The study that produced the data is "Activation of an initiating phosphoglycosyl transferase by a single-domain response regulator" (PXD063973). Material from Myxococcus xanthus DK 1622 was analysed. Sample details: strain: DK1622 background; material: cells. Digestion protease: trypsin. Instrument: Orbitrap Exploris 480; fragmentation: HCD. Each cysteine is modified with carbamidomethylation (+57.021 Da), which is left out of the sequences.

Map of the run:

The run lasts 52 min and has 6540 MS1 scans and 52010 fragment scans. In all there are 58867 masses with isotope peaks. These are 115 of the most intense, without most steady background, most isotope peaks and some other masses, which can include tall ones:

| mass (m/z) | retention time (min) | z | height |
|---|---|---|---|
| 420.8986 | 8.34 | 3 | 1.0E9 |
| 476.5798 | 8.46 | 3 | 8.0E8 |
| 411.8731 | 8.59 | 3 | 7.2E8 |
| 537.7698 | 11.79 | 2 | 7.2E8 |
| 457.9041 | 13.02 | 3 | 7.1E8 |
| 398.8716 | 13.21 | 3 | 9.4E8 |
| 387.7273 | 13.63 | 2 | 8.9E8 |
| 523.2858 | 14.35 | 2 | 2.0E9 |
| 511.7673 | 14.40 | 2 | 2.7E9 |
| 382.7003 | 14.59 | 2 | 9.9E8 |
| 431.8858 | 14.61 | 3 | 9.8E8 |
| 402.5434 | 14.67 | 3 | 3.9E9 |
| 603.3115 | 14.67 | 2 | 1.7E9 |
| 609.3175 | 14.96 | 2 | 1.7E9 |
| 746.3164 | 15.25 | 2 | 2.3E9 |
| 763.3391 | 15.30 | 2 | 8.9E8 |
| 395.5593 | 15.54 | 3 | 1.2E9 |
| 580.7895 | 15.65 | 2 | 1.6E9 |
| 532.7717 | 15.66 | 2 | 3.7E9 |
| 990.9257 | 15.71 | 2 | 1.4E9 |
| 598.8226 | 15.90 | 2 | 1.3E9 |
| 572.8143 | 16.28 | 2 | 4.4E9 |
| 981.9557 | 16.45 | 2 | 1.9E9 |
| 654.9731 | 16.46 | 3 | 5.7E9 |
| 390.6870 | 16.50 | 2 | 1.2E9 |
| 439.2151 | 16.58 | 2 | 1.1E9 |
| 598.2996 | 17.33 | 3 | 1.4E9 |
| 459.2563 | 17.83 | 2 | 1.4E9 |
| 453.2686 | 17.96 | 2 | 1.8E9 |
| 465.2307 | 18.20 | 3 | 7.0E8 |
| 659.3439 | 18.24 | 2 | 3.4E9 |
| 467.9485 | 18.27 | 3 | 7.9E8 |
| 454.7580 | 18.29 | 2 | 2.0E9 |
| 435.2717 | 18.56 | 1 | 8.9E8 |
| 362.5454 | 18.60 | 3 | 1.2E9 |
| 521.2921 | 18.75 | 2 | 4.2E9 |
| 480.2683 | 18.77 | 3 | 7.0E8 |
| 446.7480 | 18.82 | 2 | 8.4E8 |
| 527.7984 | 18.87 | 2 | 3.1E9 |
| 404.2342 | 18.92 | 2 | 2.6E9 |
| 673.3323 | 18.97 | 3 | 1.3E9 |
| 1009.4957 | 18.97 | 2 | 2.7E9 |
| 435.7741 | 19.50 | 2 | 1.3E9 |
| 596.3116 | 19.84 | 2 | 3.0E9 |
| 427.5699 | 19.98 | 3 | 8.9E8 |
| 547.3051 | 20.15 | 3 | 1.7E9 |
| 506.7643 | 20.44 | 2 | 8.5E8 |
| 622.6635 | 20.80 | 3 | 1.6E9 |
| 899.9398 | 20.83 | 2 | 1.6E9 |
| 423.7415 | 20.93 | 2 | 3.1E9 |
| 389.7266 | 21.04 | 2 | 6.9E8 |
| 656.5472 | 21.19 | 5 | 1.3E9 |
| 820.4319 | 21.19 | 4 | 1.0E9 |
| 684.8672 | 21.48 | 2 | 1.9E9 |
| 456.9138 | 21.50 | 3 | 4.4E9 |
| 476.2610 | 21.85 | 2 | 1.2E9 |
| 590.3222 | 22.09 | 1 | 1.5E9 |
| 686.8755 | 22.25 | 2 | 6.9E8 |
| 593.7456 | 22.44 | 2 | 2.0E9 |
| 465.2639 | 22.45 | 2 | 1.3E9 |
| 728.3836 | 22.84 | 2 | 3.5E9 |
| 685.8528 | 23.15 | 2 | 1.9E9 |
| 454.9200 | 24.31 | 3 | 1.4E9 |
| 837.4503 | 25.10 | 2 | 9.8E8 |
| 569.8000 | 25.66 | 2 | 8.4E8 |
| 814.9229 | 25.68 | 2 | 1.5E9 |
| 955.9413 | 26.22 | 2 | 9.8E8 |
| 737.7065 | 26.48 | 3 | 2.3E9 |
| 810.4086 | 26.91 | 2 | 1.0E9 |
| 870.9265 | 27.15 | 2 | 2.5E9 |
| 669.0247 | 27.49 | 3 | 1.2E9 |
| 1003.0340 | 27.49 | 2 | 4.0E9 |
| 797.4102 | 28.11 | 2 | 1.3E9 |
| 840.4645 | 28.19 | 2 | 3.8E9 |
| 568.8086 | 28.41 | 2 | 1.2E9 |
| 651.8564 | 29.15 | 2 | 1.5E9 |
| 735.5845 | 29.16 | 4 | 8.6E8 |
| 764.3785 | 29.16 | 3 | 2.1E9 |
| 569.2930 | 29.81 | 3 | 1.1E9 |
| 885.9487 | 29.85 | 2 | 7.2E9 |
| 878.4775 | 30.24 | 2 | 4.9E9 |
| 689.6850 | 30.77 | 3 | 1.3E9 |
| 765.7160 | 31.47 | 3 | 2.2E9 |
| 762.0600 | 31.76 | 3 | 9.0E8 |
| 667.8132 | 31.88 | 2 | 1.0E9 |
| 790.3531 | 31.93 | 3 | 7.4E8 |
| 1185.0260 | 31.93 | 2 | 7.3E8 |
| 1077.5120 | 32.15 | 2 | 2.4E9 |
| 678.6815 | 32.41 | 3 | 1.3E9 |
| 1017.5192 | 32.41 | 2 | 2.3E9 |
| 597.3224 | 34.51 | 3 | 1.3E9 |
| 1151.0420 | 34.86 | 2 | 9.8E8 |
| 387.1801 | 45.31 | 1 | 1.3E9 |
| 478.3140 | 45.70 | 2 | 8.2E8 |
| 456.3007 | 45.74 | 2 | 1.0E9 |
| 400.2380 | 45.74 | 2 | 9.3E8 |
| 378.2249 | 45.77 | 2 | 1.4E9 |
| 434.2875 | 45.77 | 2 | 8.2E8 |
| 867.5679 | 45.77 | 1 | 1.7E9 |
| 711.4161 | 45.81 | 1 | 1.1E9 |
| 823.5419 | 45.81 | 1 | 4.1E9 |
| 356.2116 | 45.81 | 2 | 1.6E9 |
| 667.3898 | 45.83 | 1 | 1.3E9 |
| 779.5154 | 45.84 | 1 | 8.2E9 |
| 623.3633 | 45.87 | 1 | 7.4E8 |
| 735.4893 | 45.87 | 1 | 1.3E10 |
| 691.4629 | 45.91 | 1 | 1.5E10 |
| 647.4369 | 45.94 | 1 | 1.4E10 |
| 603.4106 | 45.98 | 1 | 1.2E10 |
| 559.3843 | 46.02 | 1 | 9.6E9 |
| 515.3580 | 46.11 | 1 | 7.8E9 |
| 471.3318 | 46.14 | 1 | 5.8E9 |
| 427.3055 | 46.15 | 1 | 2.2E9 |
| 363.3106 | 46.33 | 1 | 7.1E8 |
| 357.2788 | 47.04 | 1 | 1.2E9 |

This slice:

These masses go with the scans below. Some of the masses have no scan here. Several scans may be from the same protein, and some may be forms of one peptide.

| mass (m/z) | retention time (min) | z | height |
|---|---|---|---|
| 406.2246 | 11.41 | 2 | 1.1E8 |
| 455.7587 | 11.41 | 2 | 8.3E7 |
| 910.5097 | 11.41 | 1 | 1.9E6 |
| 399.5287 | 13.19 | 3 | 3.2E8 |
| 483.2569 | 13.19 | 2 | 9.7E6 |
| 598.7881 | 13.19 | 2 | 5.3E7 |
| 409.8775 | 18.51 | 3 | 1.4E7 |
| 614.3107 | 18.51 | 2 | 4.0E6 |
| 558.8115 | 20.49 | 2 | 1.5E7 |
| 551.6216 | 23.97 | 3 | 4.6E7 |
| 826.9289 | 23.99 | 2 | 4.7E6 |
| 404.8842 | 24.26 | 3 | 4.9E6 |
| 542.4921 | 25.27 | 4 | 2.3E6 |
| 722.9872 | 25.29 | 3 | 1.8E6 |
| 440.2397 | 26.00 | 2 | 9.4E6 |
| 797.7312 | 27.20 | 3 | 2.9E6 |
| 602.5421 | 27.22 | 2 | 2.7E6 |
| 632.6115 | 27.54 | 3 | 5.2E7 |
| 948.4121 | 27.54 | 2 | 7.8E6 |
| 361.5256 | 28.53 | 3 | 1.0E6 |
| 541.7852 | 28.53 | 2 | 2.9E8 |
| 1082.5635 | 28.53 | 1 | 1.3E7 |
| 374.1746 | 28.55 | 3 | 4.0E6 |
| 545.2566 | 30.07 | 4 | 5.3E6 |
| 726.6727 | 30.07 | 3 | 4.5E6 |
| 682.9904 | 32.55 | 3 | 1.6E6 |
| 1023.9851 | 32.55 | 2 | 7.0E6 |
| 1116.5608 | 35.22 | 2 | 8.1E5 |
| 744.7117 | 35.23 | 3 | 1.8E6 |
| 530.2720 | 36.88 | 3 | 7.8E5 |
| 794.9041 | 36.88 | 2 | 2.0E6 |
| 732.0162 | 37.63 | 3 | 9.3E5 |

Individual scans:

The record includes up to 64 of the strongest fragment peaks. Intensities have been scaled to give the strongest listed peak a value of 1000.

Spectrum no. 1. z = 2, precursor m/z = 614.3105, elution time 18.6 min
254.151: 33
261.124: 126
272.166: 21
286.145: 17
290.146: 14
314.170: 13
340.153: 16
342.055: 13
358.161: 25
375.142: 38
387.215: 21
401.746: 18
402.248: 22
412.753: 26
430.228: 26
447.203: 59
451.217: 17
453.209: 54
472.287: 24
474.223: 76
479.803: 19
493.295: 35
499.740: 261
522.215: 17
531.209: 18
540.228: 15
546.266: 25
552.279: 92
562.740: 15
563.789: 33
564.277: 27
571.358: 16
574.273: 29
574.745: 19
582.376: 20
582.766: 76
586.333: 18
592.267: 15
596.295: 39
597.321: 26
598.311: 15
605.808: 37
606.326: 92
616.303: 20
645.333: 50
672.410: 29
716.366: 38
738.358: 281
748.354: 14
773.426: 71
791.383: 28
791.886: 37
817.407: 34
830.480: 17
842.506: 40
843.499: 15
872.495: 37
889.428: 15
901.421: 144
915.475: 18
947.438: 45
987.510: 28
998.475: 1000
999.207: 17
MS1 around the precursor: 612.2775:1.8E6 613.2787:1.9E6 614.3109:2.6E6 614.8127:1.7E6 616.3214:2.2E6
What each peak is: y2 +DR at 290.146 | y3 +Y at 453.209 | y4 +V at 552.279 | y5 +W at 738.358 | y6 +Y at 901.421 | y6++ at 451.217 | y7 +P at 998.475 | y7++ at 499.740 | y8++ +K at 563.789 | internal PY at 261.124 | internal PYW at 447.203
Best match: TKPYWVYDR (confidence 99%)

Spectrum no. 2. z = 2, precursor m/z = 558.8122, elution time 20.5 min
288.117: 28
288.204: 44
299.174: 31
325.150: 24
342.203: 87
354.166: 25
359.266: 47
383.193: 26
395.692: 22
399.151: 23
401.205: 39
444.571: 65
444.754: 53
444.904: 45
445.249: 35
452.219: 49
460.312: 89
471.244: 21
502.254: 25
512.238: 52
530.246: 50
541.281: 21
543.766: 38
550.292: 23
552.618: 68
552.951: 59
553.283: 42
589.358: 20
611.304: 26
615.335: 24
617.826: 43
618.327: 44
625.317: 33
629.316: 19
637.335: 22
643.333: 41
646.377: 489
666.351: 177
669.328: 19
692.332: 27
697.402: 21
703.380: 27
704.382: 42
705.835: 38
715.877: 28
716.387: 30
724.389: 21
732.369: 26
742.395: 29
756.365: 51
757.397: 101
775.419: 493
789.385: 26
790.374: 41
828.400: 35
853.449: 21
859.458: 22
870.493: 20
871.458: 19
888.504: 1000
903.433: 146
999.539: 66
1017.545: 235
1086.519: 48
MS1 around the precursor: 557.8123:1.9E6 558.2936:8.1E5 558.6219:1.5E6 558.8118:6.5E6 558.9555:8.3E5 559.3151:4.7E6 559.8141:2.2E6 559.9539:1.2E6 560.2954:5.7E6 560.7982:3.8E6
What each peak is: y3 +IVK at 359.266 | y4 +T at 460.312 | y5 +E at 589.358 | y6 +G at 646.377 | y7 +E at 775.419 | y8 +L at 888.504 | y8++ at 444.754 | y9 +E at 1017.545 | b3 +VEL at 342.203 | b4 +E at 471.244 | y8-H2O at 870.493 | y9-H2O at 999.539 | precursor-NH3++ at 550.292 | internal GET at 288.117 | internal GETI at 401.205
Best match: VELEGETIVK (confidence 99%)

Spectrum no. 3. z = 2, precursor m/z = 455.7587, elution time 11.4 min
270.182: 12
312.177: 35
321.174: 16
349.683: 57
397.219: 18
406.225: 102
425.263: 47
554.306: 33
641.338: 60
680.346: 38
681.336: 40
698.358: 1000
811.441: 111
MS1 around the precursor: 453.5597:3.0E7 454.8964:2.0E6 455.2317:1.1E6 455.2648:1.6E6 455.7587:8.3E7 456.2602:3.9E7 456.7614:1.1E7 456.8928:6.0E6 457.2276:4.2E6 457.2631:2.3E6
What each peak is: y2 +HR at 312.177 | y3 +L at 425.263 | y4 +E at 554.306 | y5 +S at 641.338 | y5++ at 321.174 | y6 +G at 698.358 | y6++ at 349.683 | y7 +I at 811.441 | y7++ at 406.225 | b3 +VIG at 270.182 | y6-H2O at 680.346 | y6-NH3 at 681.336 | y7-H2O++ at 397.219
Best match: VIGSELHR (confidence 99%)

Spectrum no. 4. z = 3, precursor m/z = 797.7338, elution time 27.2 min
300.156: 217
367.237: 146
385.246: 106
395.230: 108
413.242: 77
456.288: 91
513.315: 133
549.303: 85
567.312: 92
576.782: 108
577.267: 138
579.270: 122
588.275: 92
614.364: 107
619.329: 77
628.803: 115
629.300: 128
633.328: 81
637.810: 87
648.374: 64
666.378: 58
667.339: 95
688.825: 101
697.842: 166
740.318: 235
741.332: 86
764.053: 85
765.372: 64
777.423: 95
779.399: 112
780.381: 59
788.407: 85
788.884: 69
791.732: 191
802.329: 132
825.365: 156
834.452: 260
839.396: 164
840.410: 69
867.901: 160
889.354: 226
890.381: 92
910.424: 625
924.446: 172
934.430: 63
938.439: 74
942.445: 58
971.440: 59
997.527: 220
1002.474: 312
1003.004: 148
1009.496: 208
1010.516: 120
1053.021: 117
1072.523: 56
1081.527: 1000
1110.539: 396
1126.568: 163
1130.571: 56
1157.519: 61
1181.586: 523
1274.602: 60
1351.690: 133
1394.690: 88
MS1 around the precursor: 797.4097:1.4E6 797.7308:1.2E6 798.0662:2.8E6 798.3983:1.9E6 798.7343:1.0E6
What each peak is: y4 at 456.288 | y5 +G at 513.315 | y6 +T at 614.364 | y7 +Y at 777.423 | y8 +G at 834.452 | y9 +Y at 997.527 | y10 +E at 1126.568 | y16++ at 867.901 | y17++ +I at 924.446 | y19++ +GV at 1002.474 | y20++ +T at 1053.021 | y22+++ +KG at 764.053 | b11 at 1081.527 | b12++ +A at 576.782 | b13++ +I at 633.328 | b14 +E at 1394.690 | b14++ at 697.842 | y21-H2O++ at 1072.523 | b14-H2O++ at 688.825 | precursor-H2O+++ at 791.732 | internal DAI at 300.156
Best match: TKGTGVISAEDAIEYGYTGPALR, carrying a sodium ion in place of a proton (+21.982 Da) at an undetermined site (confidence 90%)

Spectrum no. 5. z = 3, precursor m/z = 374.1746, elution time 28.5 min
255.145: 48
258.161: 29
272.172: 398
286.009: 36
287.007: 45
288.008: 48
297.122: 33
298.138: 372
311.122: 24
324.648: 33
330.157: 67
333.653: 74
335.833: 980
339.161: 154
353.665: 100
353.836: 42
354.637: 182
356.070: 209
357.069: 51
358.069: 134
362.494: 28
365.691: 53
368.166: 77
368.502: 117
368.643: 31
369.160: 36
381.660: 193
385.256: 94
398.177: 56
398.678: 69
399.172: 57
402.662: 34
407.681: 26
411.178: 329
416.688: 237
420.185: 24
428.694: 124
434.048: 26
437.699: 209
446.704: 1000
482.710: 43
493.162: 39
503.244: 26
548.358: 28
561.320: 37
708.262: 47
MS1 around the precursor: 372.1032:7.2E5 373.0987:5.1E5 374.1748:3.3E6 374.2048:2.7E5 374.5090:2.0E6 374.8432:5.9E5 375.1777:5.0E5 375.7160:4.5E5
What each peak is: y2 +PR at 272.172 | y3 +I at 385.256 | y6++ +E[+37.9469]GW at 398.177 | y7++ +P at 446.704 | y7+++ at 298.138 | y8++ +L at 503.244 | y8+++ at 335.833 | b4 at 493.162 | y2-NH3 at 255.145 | y7-H2O++ at 437.699 | precursor-NH3+++ at 368.502
Best match: DLPEGWIPR with a calcium ion in place of two protons (+37.947 Da) (unlocalised) (confidence 90%)

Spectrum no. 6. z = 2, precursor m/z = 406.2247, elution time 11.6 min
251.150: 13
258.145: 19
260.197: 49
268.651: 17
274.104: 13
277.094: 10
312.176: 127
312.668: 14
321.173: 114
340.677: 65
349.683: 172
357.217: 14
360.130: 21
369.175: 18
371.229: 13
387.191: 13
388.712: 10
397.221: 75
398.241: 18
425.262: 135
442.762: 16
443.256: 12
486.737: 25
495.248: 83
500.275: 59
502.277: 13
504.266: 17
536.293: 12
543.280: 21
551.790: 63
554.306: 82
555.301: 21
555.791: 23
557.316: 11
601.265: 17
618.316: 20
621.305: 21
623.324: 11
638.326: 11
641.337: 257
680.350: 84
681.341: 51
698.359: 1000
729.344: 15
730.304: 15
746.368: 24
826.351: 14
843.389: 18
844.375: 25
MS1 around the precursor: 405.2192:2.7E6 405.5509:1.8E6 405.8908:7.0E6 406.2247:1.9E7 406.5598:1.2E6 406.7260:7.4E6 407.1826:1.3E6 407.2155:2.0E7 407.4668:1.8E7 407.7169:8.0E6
Against scan 3, the neutral mass is about 99.07 Da lighter. The two peak together, so the shorter may have broken off the longer in the ion source. Recurring here: scan 3's y2, y3, y4, y5, y5++, y6 and y6++.
What each peak is: y2 +HR at 312.176 | y3 +L at 425.262 | y4 +E at 554.306 | y5 +S at 641.337 | y5++ at 321.173 | y6 +G at 698.359 | y6++ at 349.683 | b3 +IGS at 258.145 | b4 +E at 387.191 | b5 +L at 500.275 | y4-H2O at 536.293 | y4-H2O++ at 268.651 | y5-H2O at 623.324 | y6-H2O at 680.350 | y6-H2O++ at 340.677 | b4-H2O at 369.175 | precursor-H2O++ at 397.221 | internal LH at 251.150 | internal GSE at 274.104
Best match: IGSELHR (confidence 98%)

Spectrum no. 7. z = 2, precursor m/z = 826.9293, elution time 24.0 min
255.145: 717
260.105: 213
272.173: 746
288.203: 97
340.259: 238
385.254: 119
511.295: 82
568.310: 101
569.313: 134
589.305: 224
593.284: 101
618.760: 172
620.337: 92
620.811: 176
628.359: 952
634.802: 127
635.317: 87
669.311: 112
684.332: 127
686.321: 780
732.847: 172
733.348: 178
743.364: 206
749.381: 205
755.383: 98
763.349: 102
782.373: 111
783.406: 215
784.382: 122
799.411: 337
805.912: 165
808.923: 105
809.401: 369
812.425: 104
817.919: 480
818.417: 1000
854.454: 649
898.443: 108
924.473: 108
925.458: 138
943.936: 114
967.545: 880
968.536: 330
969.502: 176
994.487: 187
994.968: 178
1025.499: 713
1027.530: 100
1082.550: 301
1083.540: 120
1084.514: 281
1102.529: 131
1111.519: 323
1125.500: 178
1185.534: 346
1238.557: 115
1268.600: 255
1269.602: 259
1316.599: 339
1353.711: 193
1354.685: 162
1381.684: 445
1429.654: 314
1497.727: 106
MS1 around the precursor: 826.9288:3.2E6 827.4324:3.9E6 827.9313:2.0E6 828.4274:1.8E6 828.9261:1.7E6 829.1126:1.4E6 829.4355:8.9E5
Against scan 5, the neutral mass is about 532.34 Da heavier. Recurring here: scan 5's y2 and y3. Shifted by that mass: scan 5's b4 to 1025.499 (b10 here).
What each peak is: y2 +PR at 272.173 | y3 +I at 385.254 | y5 +GW at 628.359 | y7 +PE at 854.454 | y8 +L at 967.545 | y9 +D at 1082.550 | b7 at 686.321 | b8 +L at 799.411 | b10 +PE at 1025.499 | b12 +GW at 1268.600 | b12++ at 634.802 | b13 +I at 1381.684 | y2-NH3 at 255.145 | b8-NH3 at 782.373 | precursor-H2O++ at 817.919 | precursor-NH3++ at 818.417 | b12 isotope at 1269.602
Best match: VGGSNRDLPEGWIPR (confidence 90%)

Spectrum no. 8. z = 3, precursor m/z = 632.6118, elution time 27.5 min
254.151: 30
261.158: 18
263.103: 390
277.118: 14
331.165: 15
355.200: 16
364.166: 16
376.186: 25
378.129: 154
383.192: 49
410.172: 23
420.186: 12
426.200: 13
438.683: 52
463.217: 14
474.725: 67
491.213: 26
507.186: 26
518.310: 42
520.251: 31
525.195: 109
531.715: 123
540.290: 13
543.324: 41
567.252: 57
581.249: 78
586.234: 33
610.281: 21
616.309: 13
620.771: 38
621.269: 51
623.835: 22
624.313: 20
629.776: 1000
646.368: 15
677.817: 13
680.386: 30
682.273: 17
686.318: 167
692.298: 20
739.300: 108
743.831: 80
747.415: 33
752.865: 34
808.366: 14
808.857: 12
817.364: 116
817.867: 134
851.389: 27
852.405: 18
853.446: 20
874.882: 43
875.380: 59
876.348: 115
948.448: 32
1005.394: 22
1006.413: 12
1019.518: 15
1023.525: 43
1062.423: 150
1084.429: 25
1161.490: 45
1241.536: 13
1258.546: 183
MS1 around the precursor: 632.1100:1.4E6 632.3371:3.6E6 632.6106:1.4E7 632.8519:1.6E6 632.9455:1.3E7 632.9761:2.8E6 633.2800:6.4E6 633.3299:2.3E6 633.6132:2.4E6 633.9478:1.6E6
What each peak is: y4 at 567.252 | y5 +D at 682.273 | y6 +G at 739.300 | y7++ +H at 438.683 | y8 +E at 1005.394 | y9 +G at 1062.423 | y9++ at 531.715 | y10 +V at 1161.490 | y10++ at 581.249 | y11 +P at 1258.546 | y11++ at 629.776 | y12++ +I at 686.318 | y13++ +D at 743.831 | y14++ +F at 817.364 | y15++ +D at 874.882 | b2 +FD at 263.103 | b3 +F at 410.172 | b4 +D at 525.195 | y11-H2O++ at 620.771 | y14-H2O++ at 808.366 | y14-NH3++ at 808.857 | b4-H2O at 507.186 | internal PVG at 254.151 | internal FDI at 376.186 | internal DFD at 378.129 | internal PVGE at 383.192 | internal DFDI at 491.213 | internal PVGEH at 520.251 | y11-H2O++ isotope at 621.269 | y14++ isotope at 817.867 | y15++ isotope at 875.380
Best match: FDFDIPVGEHGDNYDR (confidence 99%)

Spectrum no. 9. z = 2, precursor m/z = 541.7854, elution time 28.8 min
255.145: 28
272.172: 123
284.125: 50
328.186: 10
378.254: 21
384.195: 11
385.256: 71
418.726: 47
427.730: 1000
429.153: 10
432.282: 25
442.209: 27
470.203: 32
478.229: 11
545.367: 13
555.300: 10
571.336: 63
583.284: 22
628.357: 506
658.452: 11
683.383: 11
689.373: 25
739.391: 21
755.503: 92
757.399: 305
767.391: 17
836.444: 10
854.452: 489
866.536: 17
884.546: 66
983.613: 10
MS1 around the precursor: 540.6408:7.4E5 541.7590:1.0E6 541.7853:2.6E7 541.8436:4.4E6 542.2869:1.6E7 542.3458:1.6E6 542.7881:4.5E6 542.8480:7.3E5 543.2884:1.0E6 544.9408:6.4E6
Relative to scan 5, this peptide measures about 37.95 Da lighter. Recurring here: that scan's y2 and y3. Shifted by that mass, divided by the ion's charge: scan 5's y7++ to 427.730.
What each peak is: y2 +PR at 272.172 | y3 +I at 385.256 | y4 +W at 571.336 | y5 +G at 628.357 | y6 +E at 757.399 | y7 +P at 854.452 | y7++ at 427.730 | y2-NH3 at 255.145 | y6-H2O at 739.391 | y7-H2O at 836.444 | y7-H2O++ at 418.726 | internal PEG at 284.125 | internal PEGW at 470.203 | internal PEGWI at 583.284
Best match: DLPEGWIPR (confidence 99%)
Further peaks fit a co-eluting peptide: VVEPLITLAK, charge 2, m/z 541.84; its peaks: b3 at 328.186 | y4 at 432.282 | y5 at 545.367 | y6 at 658.452 | y7 at 755.503 | y8 at 884.546 | y9 at 983.613

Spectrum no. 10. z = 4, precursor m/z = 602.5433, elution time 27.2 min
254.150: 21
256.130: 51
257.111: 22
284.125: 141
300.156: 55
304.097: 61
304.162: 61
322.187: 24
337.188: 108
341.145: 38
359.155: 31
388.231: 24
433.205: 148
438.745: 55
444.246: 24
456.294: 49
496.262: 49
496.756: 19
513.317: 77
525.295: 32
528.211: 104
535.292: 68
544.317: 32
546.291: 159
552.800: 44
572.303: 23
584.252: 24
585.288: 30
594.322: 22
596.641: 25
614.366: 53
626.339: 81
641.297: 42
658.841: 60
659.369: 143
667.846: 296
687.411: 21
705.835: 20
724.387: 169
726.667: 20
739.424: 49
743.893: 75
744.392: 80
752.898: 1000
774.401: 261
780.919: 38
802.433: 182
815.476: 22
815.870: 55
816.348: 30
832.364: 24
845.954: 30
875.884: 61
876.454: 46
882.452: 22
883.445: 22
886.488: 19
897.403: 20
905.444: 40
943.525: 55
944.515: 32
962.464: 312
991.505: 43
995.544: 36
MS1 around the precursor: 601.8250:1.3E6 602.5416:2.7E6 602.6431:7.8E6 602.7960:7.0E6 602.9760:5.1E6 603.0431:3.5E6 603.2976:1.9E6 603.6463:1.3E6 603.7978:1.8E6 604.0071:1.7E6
What each peak is: y4 at 456.294 | y5 +G at 513.317 | y6 +T at 614.366 | y15++ at 832.364 | y16++ +S at 875.884 | b6 at 544.317 | b9 +ISA at 815.476 | b10 +E at 944.515 | b13++ +D[+37.9559]AI at 641.297 | b14++ +E at 705.835 | b16++ +YG at 815.870 | b17++ +Y at 897.403
Best match: TKGTGVISAEDAIEYGYTGPALR, carrying a potassium ion in place of a proton (+37.956 Da) at an undetermined site (confidence 40%)

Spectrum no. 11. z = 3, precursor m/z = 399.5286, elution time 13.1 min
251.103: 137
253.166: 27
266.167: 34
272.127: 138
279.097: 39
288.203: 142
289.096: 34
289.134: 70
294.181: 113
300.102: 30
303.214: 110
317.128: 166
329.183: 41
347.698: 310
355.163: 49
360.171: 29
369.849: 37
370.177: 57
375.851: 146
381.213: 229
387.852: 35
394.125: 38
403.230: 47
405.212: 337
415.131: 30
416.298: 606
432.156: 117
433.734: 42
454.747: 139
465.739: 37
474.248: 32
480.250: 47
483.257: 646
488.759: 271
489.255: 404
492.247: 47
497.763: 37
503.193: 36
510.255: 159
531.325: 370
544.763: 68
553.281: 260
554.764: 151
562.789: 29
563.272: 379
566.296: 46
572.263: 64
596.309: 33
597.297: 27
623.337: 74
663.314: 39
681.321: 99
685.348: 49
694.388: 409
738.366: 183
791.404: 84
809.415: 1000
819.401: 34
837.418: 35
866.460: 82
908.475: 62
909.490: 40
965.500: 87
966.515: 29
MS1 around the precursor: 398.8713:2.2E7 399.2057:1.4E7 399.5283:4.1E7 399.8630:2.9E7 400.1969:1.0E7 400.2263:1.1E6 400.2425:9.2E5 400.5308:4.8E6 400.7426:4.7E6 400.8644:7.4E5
What each peak is: y2 +RK at 303.214 | y3 +I at 416.298 | y4 +D at 531.325 | y4++ at 266.167 | y5 +Y at 694.388 | y5++ at 347.698 | y6 +D at 809.415 | y6++ at 405.212 | y7++ +V at 454.747 | y8 +G at 965.500 | y8++ at 483.257 | y9++ +C at 563.272 | y9+++ at 375.851 | b3 +ACG at 289.096 | b5 +VD at 503.193 | y6-H2O at 791.404 | y8-H2O++ at 474.248 | y9-NH3++ at 554.764 | internal DY-CO at 251.103 | internal GVD at 272.127 | internal DY at 279.097 | internal CGV at 317.128 | internal DYD at 394.125 | internal CGVD at 432.156
Best match: ACGVDYDIRK (confidence 99%)
Further peaks fit a co-eluting peptide: AEQKDLESFK, charge 3, m/z 398.87; its peaks: y2 at 294.181 | y3 at 381.213 | y4 at 510.255 | y5 at 623.337 | b6 at 685.348 | y6 at 738.366 | y7 at 866.460

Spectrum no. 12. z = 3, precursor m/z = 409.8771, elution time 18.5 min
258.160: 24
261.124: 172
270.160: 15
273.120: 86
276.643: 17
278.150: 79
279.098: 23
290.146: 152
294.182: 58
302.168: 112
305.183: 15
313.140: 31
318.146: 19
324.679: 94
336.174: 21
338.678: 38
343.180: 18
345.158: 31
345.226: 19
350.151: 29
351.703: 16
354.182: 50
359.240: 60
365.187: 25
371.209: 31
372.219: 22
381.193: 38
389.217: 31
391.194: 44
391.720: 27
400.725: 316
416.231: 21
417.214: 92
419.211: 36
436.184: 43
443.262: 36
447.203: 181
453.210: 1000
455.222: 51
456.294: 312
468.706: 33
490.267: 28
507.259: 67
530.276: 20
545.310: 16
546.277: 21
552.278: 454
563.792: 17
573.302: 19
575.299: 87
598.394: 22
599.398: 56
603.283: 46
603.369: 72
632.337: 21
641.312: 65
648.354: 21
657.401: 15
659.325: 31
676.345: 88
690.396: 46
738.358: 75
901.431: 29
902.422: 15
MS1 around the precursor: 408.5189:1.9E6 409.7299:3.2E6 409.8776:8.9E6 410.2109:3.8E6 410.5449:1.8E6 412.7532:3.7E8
The same neutral mass as scan 1, in a different charge state and at about the same time. Shared peaks include that scan's y2, y3, y4, y5 and y8++.
What each peak is: y2 +DR at 290.146 | y3 +Y at 453.210 | y4 +V at 552.278 | y4++ at 276.643 | y5 +W at 738.358 | y8++ +KPY at 563.792 | b4 at 490.267 | b5 +W at 676.345 | b5++ at 338.678 | y2-NH3 at 273.120 | y3-NH3 at 436.184 | b5-NH3 at 659.325 | a5 at 648.354 | internal PY at 261.124 | internal YD at 279.098 | internal YW at 350.151 | internal KPY at 389.217 | internal PYW at 447.203 | internal KPYW at 575.299
Best match: TKPYWVYDR (confidence 99%)

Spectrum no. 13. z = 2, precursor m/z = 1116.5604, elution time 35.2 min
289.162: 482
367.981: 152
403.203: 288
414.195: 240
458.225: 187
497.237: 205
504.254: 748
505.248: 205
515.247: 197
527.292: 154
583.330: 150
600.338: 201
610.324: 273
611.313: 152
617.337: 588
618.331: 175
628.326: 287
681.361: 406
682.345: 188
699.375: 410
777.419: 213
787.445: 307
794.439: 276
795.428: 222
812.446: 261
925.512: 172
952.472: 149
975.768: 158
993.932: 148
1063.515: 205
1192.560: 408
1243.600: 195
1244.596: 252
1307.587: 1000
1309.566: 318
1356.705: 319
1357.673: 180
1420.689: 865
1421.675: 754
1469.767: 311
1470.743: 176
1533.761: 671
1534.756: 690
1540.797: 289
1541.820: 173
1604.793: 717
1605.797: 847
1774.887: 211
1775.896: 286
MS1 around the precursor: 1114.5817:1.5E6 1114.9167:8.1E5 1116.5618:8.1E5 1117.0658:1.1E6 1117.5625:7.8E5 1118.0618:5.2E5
What each peak is: y2 +NR at 289.162 | y3 +N at 403.203 | y4 +T at 504.254 | y5 +L at 617.337 | y7 +GL at 787.445 | y9 +M[+15.9949]E at 1063.515 | y10 +E at 1192.560 | y11 +D at 1307.587 | y12 +L at 1420.689 | y13 +L at 1533.761 | y14 +A at 1604.793 | y16 +GL at 1774.887 | b4 at 458.225 | b5 +G at 515.247 | b6 +L at 628.326 | b7 +A at 699.375 | b8 +L at 812.446 | y11-CH4SO at 1243.600 | y13-CH4SO at 1469.767 | y14-CH4SO at 1540.797 | b5-H2O at 497.237 | b6-H2O at 610.324 | b6-NH3 at 611.313 | b7-H2O at 681.361 | b7-NH3 at 682.345 | b8-H2O at 794.439 | b8-NH3 at 795.428 | a6 at 600.338 | y11-CH4SO isotope at 1244.596 | y13 isotope at 1534.756 | y14 isotope at 1605.797 | y16 isotope at 1775.896
Best match: TLDQGLALLDEM[+15.9949]EGLLTNNR (confidence 99%)

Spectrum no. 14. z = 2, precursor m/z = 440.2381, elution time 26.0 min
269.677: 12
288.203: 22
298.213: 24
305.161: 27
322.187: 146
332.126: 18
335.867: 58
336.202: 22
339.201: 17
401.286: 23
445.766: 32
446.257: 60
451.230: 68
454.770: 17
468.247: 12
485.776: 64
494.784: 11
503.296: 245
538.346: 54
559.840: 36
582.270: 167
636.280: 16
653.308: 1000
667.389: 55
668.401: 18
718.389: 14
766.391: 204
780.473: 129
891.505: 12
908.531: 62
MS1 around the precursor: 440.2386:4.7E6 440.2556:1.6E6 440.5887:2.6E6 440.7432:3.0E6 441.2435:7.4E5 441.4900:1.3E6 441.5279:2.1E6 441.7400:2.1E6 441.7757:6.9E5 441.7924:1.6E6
What each peak is: y2 +FR at 322.187 | y3 +E at 451.230 | y4 +M at 582.270 | y5 +A at 653.308 | y6 +L at 766.391 | b3 +LLA at 298.213 | y2-NH3 at 305.161 | y5-NH3 at 636.280 | internal AME at 332.126
Best match: LLAMEFR (confidence 90%)

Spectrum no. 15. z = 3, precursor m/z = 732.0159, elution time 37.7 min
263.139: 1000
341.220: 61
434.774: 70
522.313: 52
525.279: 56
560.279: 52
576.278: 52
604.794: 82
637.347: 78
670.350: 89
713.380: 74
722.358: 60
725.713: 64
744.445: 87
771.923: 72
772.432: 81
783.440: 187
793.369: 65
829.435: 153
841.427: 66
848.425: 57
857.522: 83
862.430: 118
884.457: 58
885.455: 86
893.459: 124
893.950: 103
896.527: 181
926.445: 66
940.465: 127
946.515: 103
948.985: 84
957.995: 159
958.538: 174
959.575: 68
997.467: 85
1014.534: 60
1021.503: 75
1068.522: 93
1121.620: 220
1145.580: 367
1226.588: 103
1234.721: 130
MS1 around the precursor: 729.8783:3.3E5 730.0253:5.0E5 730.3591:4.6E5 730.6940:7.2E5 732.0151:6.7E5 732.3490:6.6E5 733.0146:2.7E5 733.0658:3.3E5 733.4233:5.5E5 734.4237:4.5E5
What each peak is: y2 +PF at 263.139 | b8 at 940.465 | b9 +G at 997.467 | b10 +A at 1068.522 | b12 +TG at 1226.588 | b13++ +L at 670.350 | b11-H2O++ at 576.278 | b12-H2O++ at 604.794
Best match: LTDHLTCVGATGLEMGGFAPF (confidence 90%)

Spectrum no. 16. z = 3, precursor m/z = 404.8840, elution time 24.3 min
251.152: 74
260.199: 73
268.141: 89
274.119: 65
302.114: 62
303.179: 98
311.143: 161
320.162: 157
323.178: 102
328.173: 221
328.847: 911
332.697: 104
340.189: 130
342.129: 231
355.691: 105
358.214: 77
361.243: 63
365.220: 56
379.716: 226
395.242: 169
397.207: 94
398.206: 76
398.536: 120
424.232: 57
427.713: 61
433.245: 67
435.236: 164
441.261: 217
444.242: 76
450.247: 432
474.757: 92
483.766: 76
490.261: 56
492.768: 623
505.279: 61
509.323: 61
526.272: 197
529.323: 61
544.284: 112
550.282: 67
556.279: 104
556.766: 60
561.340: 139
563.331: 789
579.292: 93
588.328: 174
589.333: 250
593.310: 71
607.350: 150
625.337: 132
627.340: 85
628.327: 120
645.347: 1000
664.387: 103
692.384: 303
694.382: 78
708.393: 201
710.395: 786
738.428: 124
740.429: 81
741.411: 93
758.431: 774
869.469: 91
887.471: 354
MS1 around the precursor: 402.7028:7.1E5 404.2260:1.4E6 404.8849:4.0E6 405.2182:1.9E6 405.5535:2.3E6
What each peak is: y2 +H[+15.9949]R at 328.173 | y3 +L at 441.261 | y4 +F at 588.328 | y5 +G at 645.347 | y5++ at 323.178 | y6 +I at 758.431 | y6++ at 379.716 | y7 +E at 887.471 | y7++ at 444.242 | y8++ +P at 492.768 | y8+++ at 328.847 | y9++ +D at 550.282 | y2-NH3 at 311.143 | y3-NH3 at 424.232 | y5-NH3 at 628.327 | y6-NH3 at 741.411 | y7-H2O at 869.469 | y7-H2O++ at 435.236 | y8-H2O++ at 483.766 | internal PEI at 340.189 | internal DPE at 342.129 | internal PEIG at 397.207
Best match: IDPEIGFLH[+15.9949]R (confidence 75%)

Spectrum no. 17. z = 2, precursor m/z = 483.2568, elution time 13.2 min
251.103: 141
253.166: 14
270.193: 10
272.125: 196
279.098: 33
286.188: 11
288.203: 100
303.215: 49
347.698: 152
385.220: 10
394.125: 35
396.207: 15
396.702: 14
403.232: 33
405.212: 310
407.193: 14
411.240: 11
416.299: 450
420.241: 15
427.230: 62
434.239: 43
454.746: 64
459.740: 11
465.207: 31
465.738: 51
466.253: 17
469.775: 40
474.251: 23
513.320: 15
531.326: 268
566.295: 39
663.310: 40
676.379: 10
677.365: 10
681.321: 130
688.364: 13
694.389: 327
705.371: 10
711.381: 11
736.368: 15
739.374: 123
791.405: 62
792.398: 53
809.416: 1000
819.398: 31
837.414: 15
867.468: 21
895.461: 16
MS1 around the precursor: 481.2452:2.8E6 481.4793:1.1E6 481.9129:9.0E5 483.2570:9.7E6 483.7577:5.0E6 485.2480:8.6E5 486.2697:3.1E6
Against scan 11, this peptide measures about 231.06 Da lighter. The two peak together, so the shorter may have broken off the longer in the ion source. The peaks in common include that scan's y2, y3, y4, y5, y5++, y6, y6++ and y7++. Moved by the same mass: that scan's b5 to 272.125 (b3 here).
What each peak is: y2 +RK at 303.215 | y3 +I at 416.299 | y4 +D at 531.326 | y5 +Y at 694.389 | y5++ at 347.698 | y6 +D at 809.416 | y6++ at 405.212 | y7++ +V at 454.746 | b3 +GVD at 272.125 | b7 at 819.398 | y2-NH3 at 286.188 | y4-H2O at 513.320 | y5-H2O at 676.379 | y5-NH3 at 677.365 | y6-H2O at 791.405 | y6-H2O++ at 396.207 | y6-NH3++ at 396.702 | precursor-H2O++ at 474.251 | internal DY-CO at 251.103 | internal IR at 270.193 | internal DY at 279.098 | internal DIR at 385.220 | internal DYD at 394.125
Best match: GVDYDIRK (confidence 99%)

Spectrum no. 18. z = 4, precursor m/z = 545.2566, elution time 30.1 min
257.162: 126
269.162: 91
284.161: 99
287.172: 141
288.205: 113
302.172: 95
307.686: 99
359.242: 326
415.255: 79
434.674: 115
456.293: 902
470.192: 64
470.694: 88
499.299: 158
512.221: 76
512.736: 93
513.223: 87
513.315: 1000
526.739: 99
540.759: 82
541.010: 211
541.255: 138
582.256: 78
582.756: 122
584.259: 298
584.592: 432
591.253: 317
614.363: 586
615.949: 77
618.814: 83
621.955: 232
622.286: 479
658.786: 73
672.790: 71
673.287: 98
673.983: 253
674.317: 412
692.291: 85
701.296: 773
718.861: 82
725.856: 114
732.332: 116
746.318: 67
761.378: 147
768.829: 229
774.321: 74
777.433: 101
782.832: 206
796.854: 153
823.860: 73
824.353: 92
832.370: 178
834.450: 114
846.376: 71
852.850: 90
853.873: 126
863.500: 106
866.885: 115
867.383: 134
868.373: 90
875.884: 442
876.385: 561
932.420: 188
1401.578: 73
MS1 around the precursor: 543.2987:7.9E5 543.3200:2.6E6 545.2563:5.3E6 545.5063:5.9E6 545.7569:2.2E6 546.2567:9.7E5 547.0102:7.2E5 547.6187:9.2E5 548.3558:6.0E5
Against scan 4, the neutral mass is about 213.18 Da lighter. Shared peaks include scan 4's y4, y5, y6, y7 and y8.
What each peak is: y2 +LR at 288.205 | y3 +A at 359.242 | y4 +P at 456.293 | y5 +G at 513.315 | y5++ at 257.162 | y6 +T at 614.363 | y6++ at 307.686 | y7 +Y at 777.433 | y8 +G at 834.450 | y13++ at 732.332 | y14++ +E at 796.854 | y15++ +A at 832.370 | y16++ +S at 875.884 | y17++ +I at 932.420 | b14 at 1401.578 | y15-NH3++ at 823.860 | y16-H2O++ at 866.885 | y16-NH3++ at 867.383 | precursor-H2O++++ at 540.759 | precursor-NH3++++ at 541.010 | y16++ isotope at 876.385
Best match: GTGVISAEDAIEYGYTGPALR with a calcium ion in place of two protons (+37.947 Da); the site is not settled (confidence 90%)

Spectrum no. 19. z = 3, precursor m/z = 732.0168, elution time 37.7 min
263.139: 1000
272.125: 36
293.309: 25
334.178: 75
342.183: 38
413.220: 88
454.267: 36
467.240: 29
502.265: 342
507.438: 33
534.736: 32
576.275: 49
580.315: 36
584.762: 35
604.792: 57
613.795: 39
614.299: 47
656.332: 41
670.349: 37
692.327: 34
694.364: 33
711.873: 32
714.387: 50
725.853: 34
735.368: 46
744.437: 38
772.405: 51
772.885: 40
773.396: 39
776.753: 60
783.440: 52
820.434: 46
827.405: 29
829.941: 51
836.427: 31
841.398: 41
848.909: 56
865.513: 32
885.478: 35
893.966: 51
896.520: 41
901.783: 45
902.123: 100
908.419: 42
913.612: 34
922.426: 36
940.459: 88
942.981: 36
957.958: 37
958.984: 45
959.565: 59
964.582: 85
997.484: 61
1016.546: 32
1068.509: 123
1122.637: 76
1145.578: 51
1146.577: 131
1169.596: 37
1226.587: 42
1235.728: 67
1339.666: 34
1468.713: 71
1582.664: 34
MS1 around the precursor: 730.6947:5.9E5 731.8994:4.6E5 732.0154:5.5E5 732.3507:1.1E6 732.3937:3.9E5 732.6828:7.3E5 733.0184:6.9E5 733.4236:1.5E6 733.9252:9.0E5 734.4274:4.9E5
The same precursor as scan 15 and at about the same time. The peaks in common include scan 15's b8, b9, b10, b12, b13++ and y2.
What each peak is: y2 +PF at 263.139 | y3 +A at 334.178 | b5 at 580.315 | b7 +TC at 841.398 | b8 +V at 940.459 | b9 +G at 997.484 | b10 +A at 1068.509 | b12 +TG at 1226.587 | b12++ at 613.795 | b13 +L at 1339.666 | b13++ at 670.349 | b14 +E at 1468.713 | b11-H2O++ at 576.275 | b12-H2O++ at 604.792 | b14-H2O++ at 725.853 | b12++ isotope at 614.299
Best match: LTDHLTCVGATGLEMGGFAPF (confidence 99%)

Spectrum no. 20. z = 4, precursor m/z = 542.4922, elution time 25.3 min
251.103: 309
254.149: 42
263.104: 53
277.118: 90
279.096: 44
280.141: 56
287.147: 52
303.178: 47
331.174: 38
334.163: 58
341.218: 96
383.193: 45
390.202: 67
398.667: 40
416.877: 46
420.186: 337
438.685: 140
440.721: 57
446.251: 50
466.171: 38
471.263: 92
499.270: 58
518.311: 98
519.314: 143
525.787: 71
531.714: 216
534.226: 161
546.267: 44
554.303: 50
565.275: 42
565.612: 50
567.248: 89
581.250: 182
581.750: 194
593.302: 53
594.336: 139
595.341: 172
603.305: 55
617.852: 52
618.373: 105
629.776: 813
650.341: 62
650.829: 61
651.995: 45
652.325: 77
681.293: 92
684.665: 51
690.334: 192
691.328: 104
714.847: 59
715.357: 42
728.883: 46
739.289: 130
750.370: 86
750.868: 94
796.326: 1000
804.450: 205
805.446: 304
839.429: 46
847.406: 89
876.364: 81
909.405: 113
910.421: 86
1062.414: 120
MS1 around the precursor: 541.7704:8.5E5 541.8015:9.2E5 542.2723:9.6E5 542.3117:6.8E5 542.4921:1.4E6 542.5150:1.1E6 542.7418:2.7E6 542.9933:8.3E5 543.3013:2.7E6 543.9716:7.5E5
Relative to scan 8, the neutral mass is about 271.13 Da heavier. Recurring here: that scan's y4, y6, y7++, y9, y9++, y10++ and y11++. Moved by the same mass: scan 8's b2 to 534.226 (b4 here), b3 to 681.293 (b5 here), b4 to 796.326 (b6 here).
What each peak is: y4 at 567.248 | y6 +GD at 739.289 | y7 +H at 876.364 | y7++ at 438.685 | y9 +GE at 1062.414 | y9++ at 531.714 | y10++ +V at 581.250 | y11++ +P at 629.776 | y11+++ at 420.186 | b4 at 534.226 | b5 +F at 681.293 | b6 +D at 796.326 | b6++ at 398.667 | b7 +I at 909.405 | internal YD-CO at 251.103 | internal PVG at 254.149 | internal FD at 263.104 | internal YD at 279.096 | internal PVGE at 383.193 | y10++ isotope at 581.750
Best match: DRFDFDIPVGEHGDNYDR (confidence 99%)

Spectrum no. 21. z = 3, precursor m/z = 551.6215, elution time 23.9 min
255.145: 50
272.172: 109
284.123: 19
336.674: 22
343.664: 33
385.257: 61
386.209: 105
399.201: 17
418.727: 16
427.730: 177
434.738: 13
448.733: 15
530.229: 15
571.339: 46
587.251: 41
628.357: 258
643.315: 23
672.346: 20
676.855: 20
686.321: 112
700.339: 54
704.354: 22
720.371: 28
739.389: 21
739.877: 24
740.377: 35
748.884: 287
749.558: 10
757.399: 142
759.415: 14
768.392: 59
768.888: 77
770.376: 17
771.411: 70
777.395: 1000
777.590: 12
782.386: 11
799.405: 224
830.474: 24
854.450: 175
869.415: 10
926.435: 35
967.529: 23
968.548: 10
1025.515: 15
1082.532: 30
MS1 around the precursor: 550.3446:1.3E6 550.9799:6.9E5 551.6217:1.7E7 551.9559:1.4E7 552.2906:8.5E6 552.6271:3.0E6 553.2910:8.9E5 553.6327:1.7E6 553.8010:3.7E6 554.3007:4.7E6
The same neutral mass as scan 7, at another charge and at about the same time. Recurring here: scan 7's b7, b8, y2, y3, y5, y7 and y8.
What each peak is: y2 +PR at 272.172 | y3 +I at 385.257 | y4 +W at 571.339 | y5 +G at 628.357 | y6 +E at 757.399 | y7 +P at 854.450 | y7++ at 427.730 | y8 +L at 967.529 | y11++ +NRD at 676.855 | y12++ +S at 720.371 | y13++ +G at 748.884 | y14++ +G at 777.395 | b7 at 686.321 | b7++ at 343.664 | b8 +L at 799.405 | b9++ +P at 448.733 | b11 +EG at 1082.532 | b14++ +WIP at 739.877 | y2-NH3 at 255.145 | y6-H2O at 739.389 | y6-NH3 at 740.377 | y7-H2O++ at 418.727 | y14-H2O++ at 768.392 | y14-NH3++ at 768.888 | b8-NH3 at 782.386 | a8 at 771.411 | internal PEG at 284.123
Best match: VGGSNRDLPEGWIPR (confidence 99%)

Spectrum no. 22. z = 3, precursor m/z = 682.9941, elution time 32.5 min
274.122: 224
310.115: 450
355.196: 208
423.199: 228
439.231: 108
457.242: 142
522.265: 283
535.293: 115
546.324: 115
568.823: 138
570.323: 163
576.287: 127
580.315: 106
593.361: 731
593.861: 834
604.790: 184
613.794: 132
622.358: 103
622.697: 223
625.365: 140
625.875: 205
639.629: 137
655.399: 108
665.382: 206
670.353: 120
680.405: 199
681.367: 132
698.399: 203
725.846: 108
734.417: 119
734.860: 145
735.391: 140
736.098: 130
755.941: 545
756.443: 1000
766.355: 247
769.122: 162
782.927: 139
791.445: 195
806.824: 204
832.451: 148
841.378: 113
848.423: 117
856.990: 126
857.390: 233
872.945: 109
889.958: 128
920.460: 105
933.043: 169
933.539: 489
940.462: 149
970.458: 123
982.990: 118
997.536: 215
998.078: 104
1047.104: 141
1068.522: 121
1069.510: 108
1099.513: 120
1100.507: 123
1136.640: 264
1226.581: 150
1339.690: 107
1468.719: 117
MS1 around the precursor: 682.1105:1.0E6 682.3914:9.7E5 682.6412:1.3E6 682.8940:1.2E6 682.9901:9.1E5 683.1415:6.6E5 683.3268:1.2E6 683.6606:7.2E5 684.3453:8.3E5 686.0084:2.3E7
Relative to scan 15, this peptide measures about 147.07 Da lighter. Shared peaks include that scan's b8, b10, b12 and b13++.
What each peak is: b5 at 580.315 | b6 +T at 681.367 | b7 +C at 841.378 | b8 +V at 940.462 | b10 +GA at 1068.522 | b12 +TG at 1226.581 | b12++ at 613.794 | b13 +L at 1339.690 | b13++ at 670.353 | b14 +E at 1468.719 | b14++ at 734.860 | b17++ +MGG at 857.390 | b11-H2O++ at 576.287 | b12-H2O++ at 604.790 | b14-H2O++ at 725.846
Best match: LTDHLTCVGATGLEMGGFAP (confidence 90%)

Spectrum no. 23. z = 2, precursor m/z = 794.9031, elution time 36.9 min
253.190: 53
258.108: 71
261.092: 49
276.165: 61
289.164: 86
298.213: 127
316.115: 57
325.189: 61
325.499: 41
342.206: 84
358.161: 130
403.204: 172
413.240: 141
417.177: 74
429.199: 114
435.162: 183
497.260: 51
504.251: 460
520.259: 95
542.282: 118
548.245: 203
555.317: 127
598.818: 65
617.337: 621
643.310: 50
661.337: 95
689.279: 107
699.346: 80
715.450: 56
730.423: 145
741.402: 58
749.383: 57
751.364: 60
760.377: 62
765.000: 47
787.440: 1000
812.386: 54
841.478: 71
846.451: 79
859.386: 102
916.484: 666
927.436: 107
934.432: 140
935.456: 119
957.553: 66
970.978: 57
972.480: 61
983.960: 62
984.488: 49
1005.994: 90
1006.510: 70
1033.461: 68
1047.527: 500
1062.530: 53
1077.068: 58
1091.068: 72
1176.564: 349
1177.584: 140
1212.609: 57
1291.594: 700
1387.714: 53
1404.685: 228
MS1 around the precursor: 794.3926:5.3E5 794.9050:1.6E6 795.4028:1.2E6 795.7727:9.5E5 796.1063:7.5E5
Against scan 13, the neutral mass is about 643.31 Da lighter. The peaks in common include scan 13's y2, y3, y4, y5 and y7.
What each peak is: y2 +NR at 289.164 | y3 +N at 403.204 | y4 +T at 504.251 | y5 +L at 617.337 | y6 +L at 730.423 | y7 +G at 787.440 | y8 +E at 916.484 | y9 +M at 1047.527 | y10 +E at 1176.564 | y11 +D at 1291.594 | y12 +L at 1404.685 | b3 +ALL at 298.213 | b4 +D at 413.240 | b5 +E at 542.282 | b8 +MEG at 859.386 | b9 +L at 972.480 | internal EM at 261.092 | internal LDE at 358.161
Best match: ALLDEMEGLLTNNR (confidence 99%)

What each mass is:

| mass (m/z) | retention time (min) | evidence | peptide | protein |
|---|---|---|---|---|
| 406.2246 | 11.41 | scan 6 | IGSELHR | nuoD |
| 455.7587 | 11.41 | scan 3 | VIGSELHR | nuoD |
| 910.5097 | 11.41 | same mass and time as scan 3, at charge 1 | VIGSELHR | nuoD |
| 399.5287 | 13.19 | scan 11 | ACGVDYDIRK | nuoD |
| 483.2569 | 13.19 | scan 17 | GVDYDIRK | nuoD |
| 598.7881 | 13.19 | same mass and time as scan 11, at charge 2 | ACGVDYDIRK | nuoD |
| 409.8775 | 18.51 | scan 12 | TKPYWVYDR | nuoD |
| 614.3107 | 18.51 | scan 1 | TKPYWVYDR | nuoD |
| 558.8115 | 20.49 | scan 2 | VELEGETIVK | nuoD |
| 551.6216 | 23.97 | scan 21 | VGGSNRDLPEGWIPR | nuoD |
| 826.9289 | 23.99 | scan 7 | VGGSNRDLPEGWIPR | nuoD |
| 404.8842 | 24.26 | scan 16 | IDPEIGFLH[+15.9949]R (uncertain) | nuoD, if the peptide is right |
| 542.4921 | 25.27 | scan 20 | DRFDFDIPVGEHGDNYDR | nuoD |
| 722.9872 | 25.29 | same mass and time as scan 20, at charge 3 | DRFDFDIPVGEHGDNYDR | nuoD |
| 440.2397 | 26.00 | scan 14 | LLAMEFR | nuoD |
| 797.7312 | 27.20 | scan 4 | TKGTGVISAEDAIEYGYTGPALR + a sodium ion in place of a proton (+21.982 Da) (site open) | nuoD |
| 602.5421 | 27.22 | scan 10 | TKGTGVISAEDAIEYGYTGPALR, carrying a potassium ion in place of a proton (+37.956 Da) at an undetermined site (only a guess) | nuoD, if the peptide is right |
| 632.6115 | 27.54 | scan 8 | FDFDIPVGEHGDNYDR | nuoD |
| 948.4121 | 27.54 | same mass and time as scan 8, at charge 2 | FDFDIPVGEHGDNYDR | nuoD |
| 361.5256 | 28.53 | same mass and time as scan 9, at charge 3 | DLPEGWIPR | nuoD |
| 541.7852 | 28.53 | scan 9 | DLPEGWIPR | nuoD |
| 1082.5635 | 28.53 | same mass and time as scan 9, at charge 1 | DLPEGWIPR | nuoD |
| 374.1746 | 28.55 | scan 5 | DLPEGWIPR and a calcium ion in place of two protons (+37.947 Da), position not fixed by the fragments | nuoD |
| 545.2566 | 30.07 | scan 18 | GTGVISAEDAIEYGYTGPALR with a calcium ion in place of two protons (+37.947 Da) (unlocalised) | nuoD |
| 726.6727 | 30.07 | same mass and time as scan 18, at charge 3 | GTGVISAEDAIEYGYTGPALR with a calcium ion in place of two protons (+37.947 Da); the site is not settled | nuoD |
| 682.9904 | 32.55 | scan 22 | LTDHLTCVGATGLEMGGFAP | nuoD |
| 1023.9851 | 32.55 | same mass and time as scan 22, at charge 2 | LTDHLTCVGATGLEMGGFAP | nuoD |
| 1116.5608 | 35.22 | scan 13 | TLDQGLALLDEM[+15.9949]EGLLTNNR | nuoD |
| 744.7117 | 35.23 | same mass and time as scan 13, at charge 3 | TLDQGLALLDEM[+15.9949]EGLLTNNR | nuoD |
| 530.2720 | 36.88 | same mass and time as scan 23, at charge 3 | ALLDEMEGLLTNNR | nuoD |
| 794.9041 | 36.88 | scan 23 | ALLDEMEGLLTNNR | nuoD |
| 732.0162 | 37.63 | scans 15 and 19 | LTDHLTCVGATGLEMGGFAPF | nuoD |

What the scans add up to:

- Scans 1, 2, 3, 4, 5, 6, 7, 8, 9, 11, 12, 13, 14, 15, 17, 18, 19, 20, 21, 22 and 23: 17 peptides of NADH-quinone oxidoreductase subunit D (nuoD, Q1D8S7). These scans cover residues 51-60, 124-159, 181-195, 199-218 and 224-281 of its 415 residues. Scans 10 and 16 may belong here too.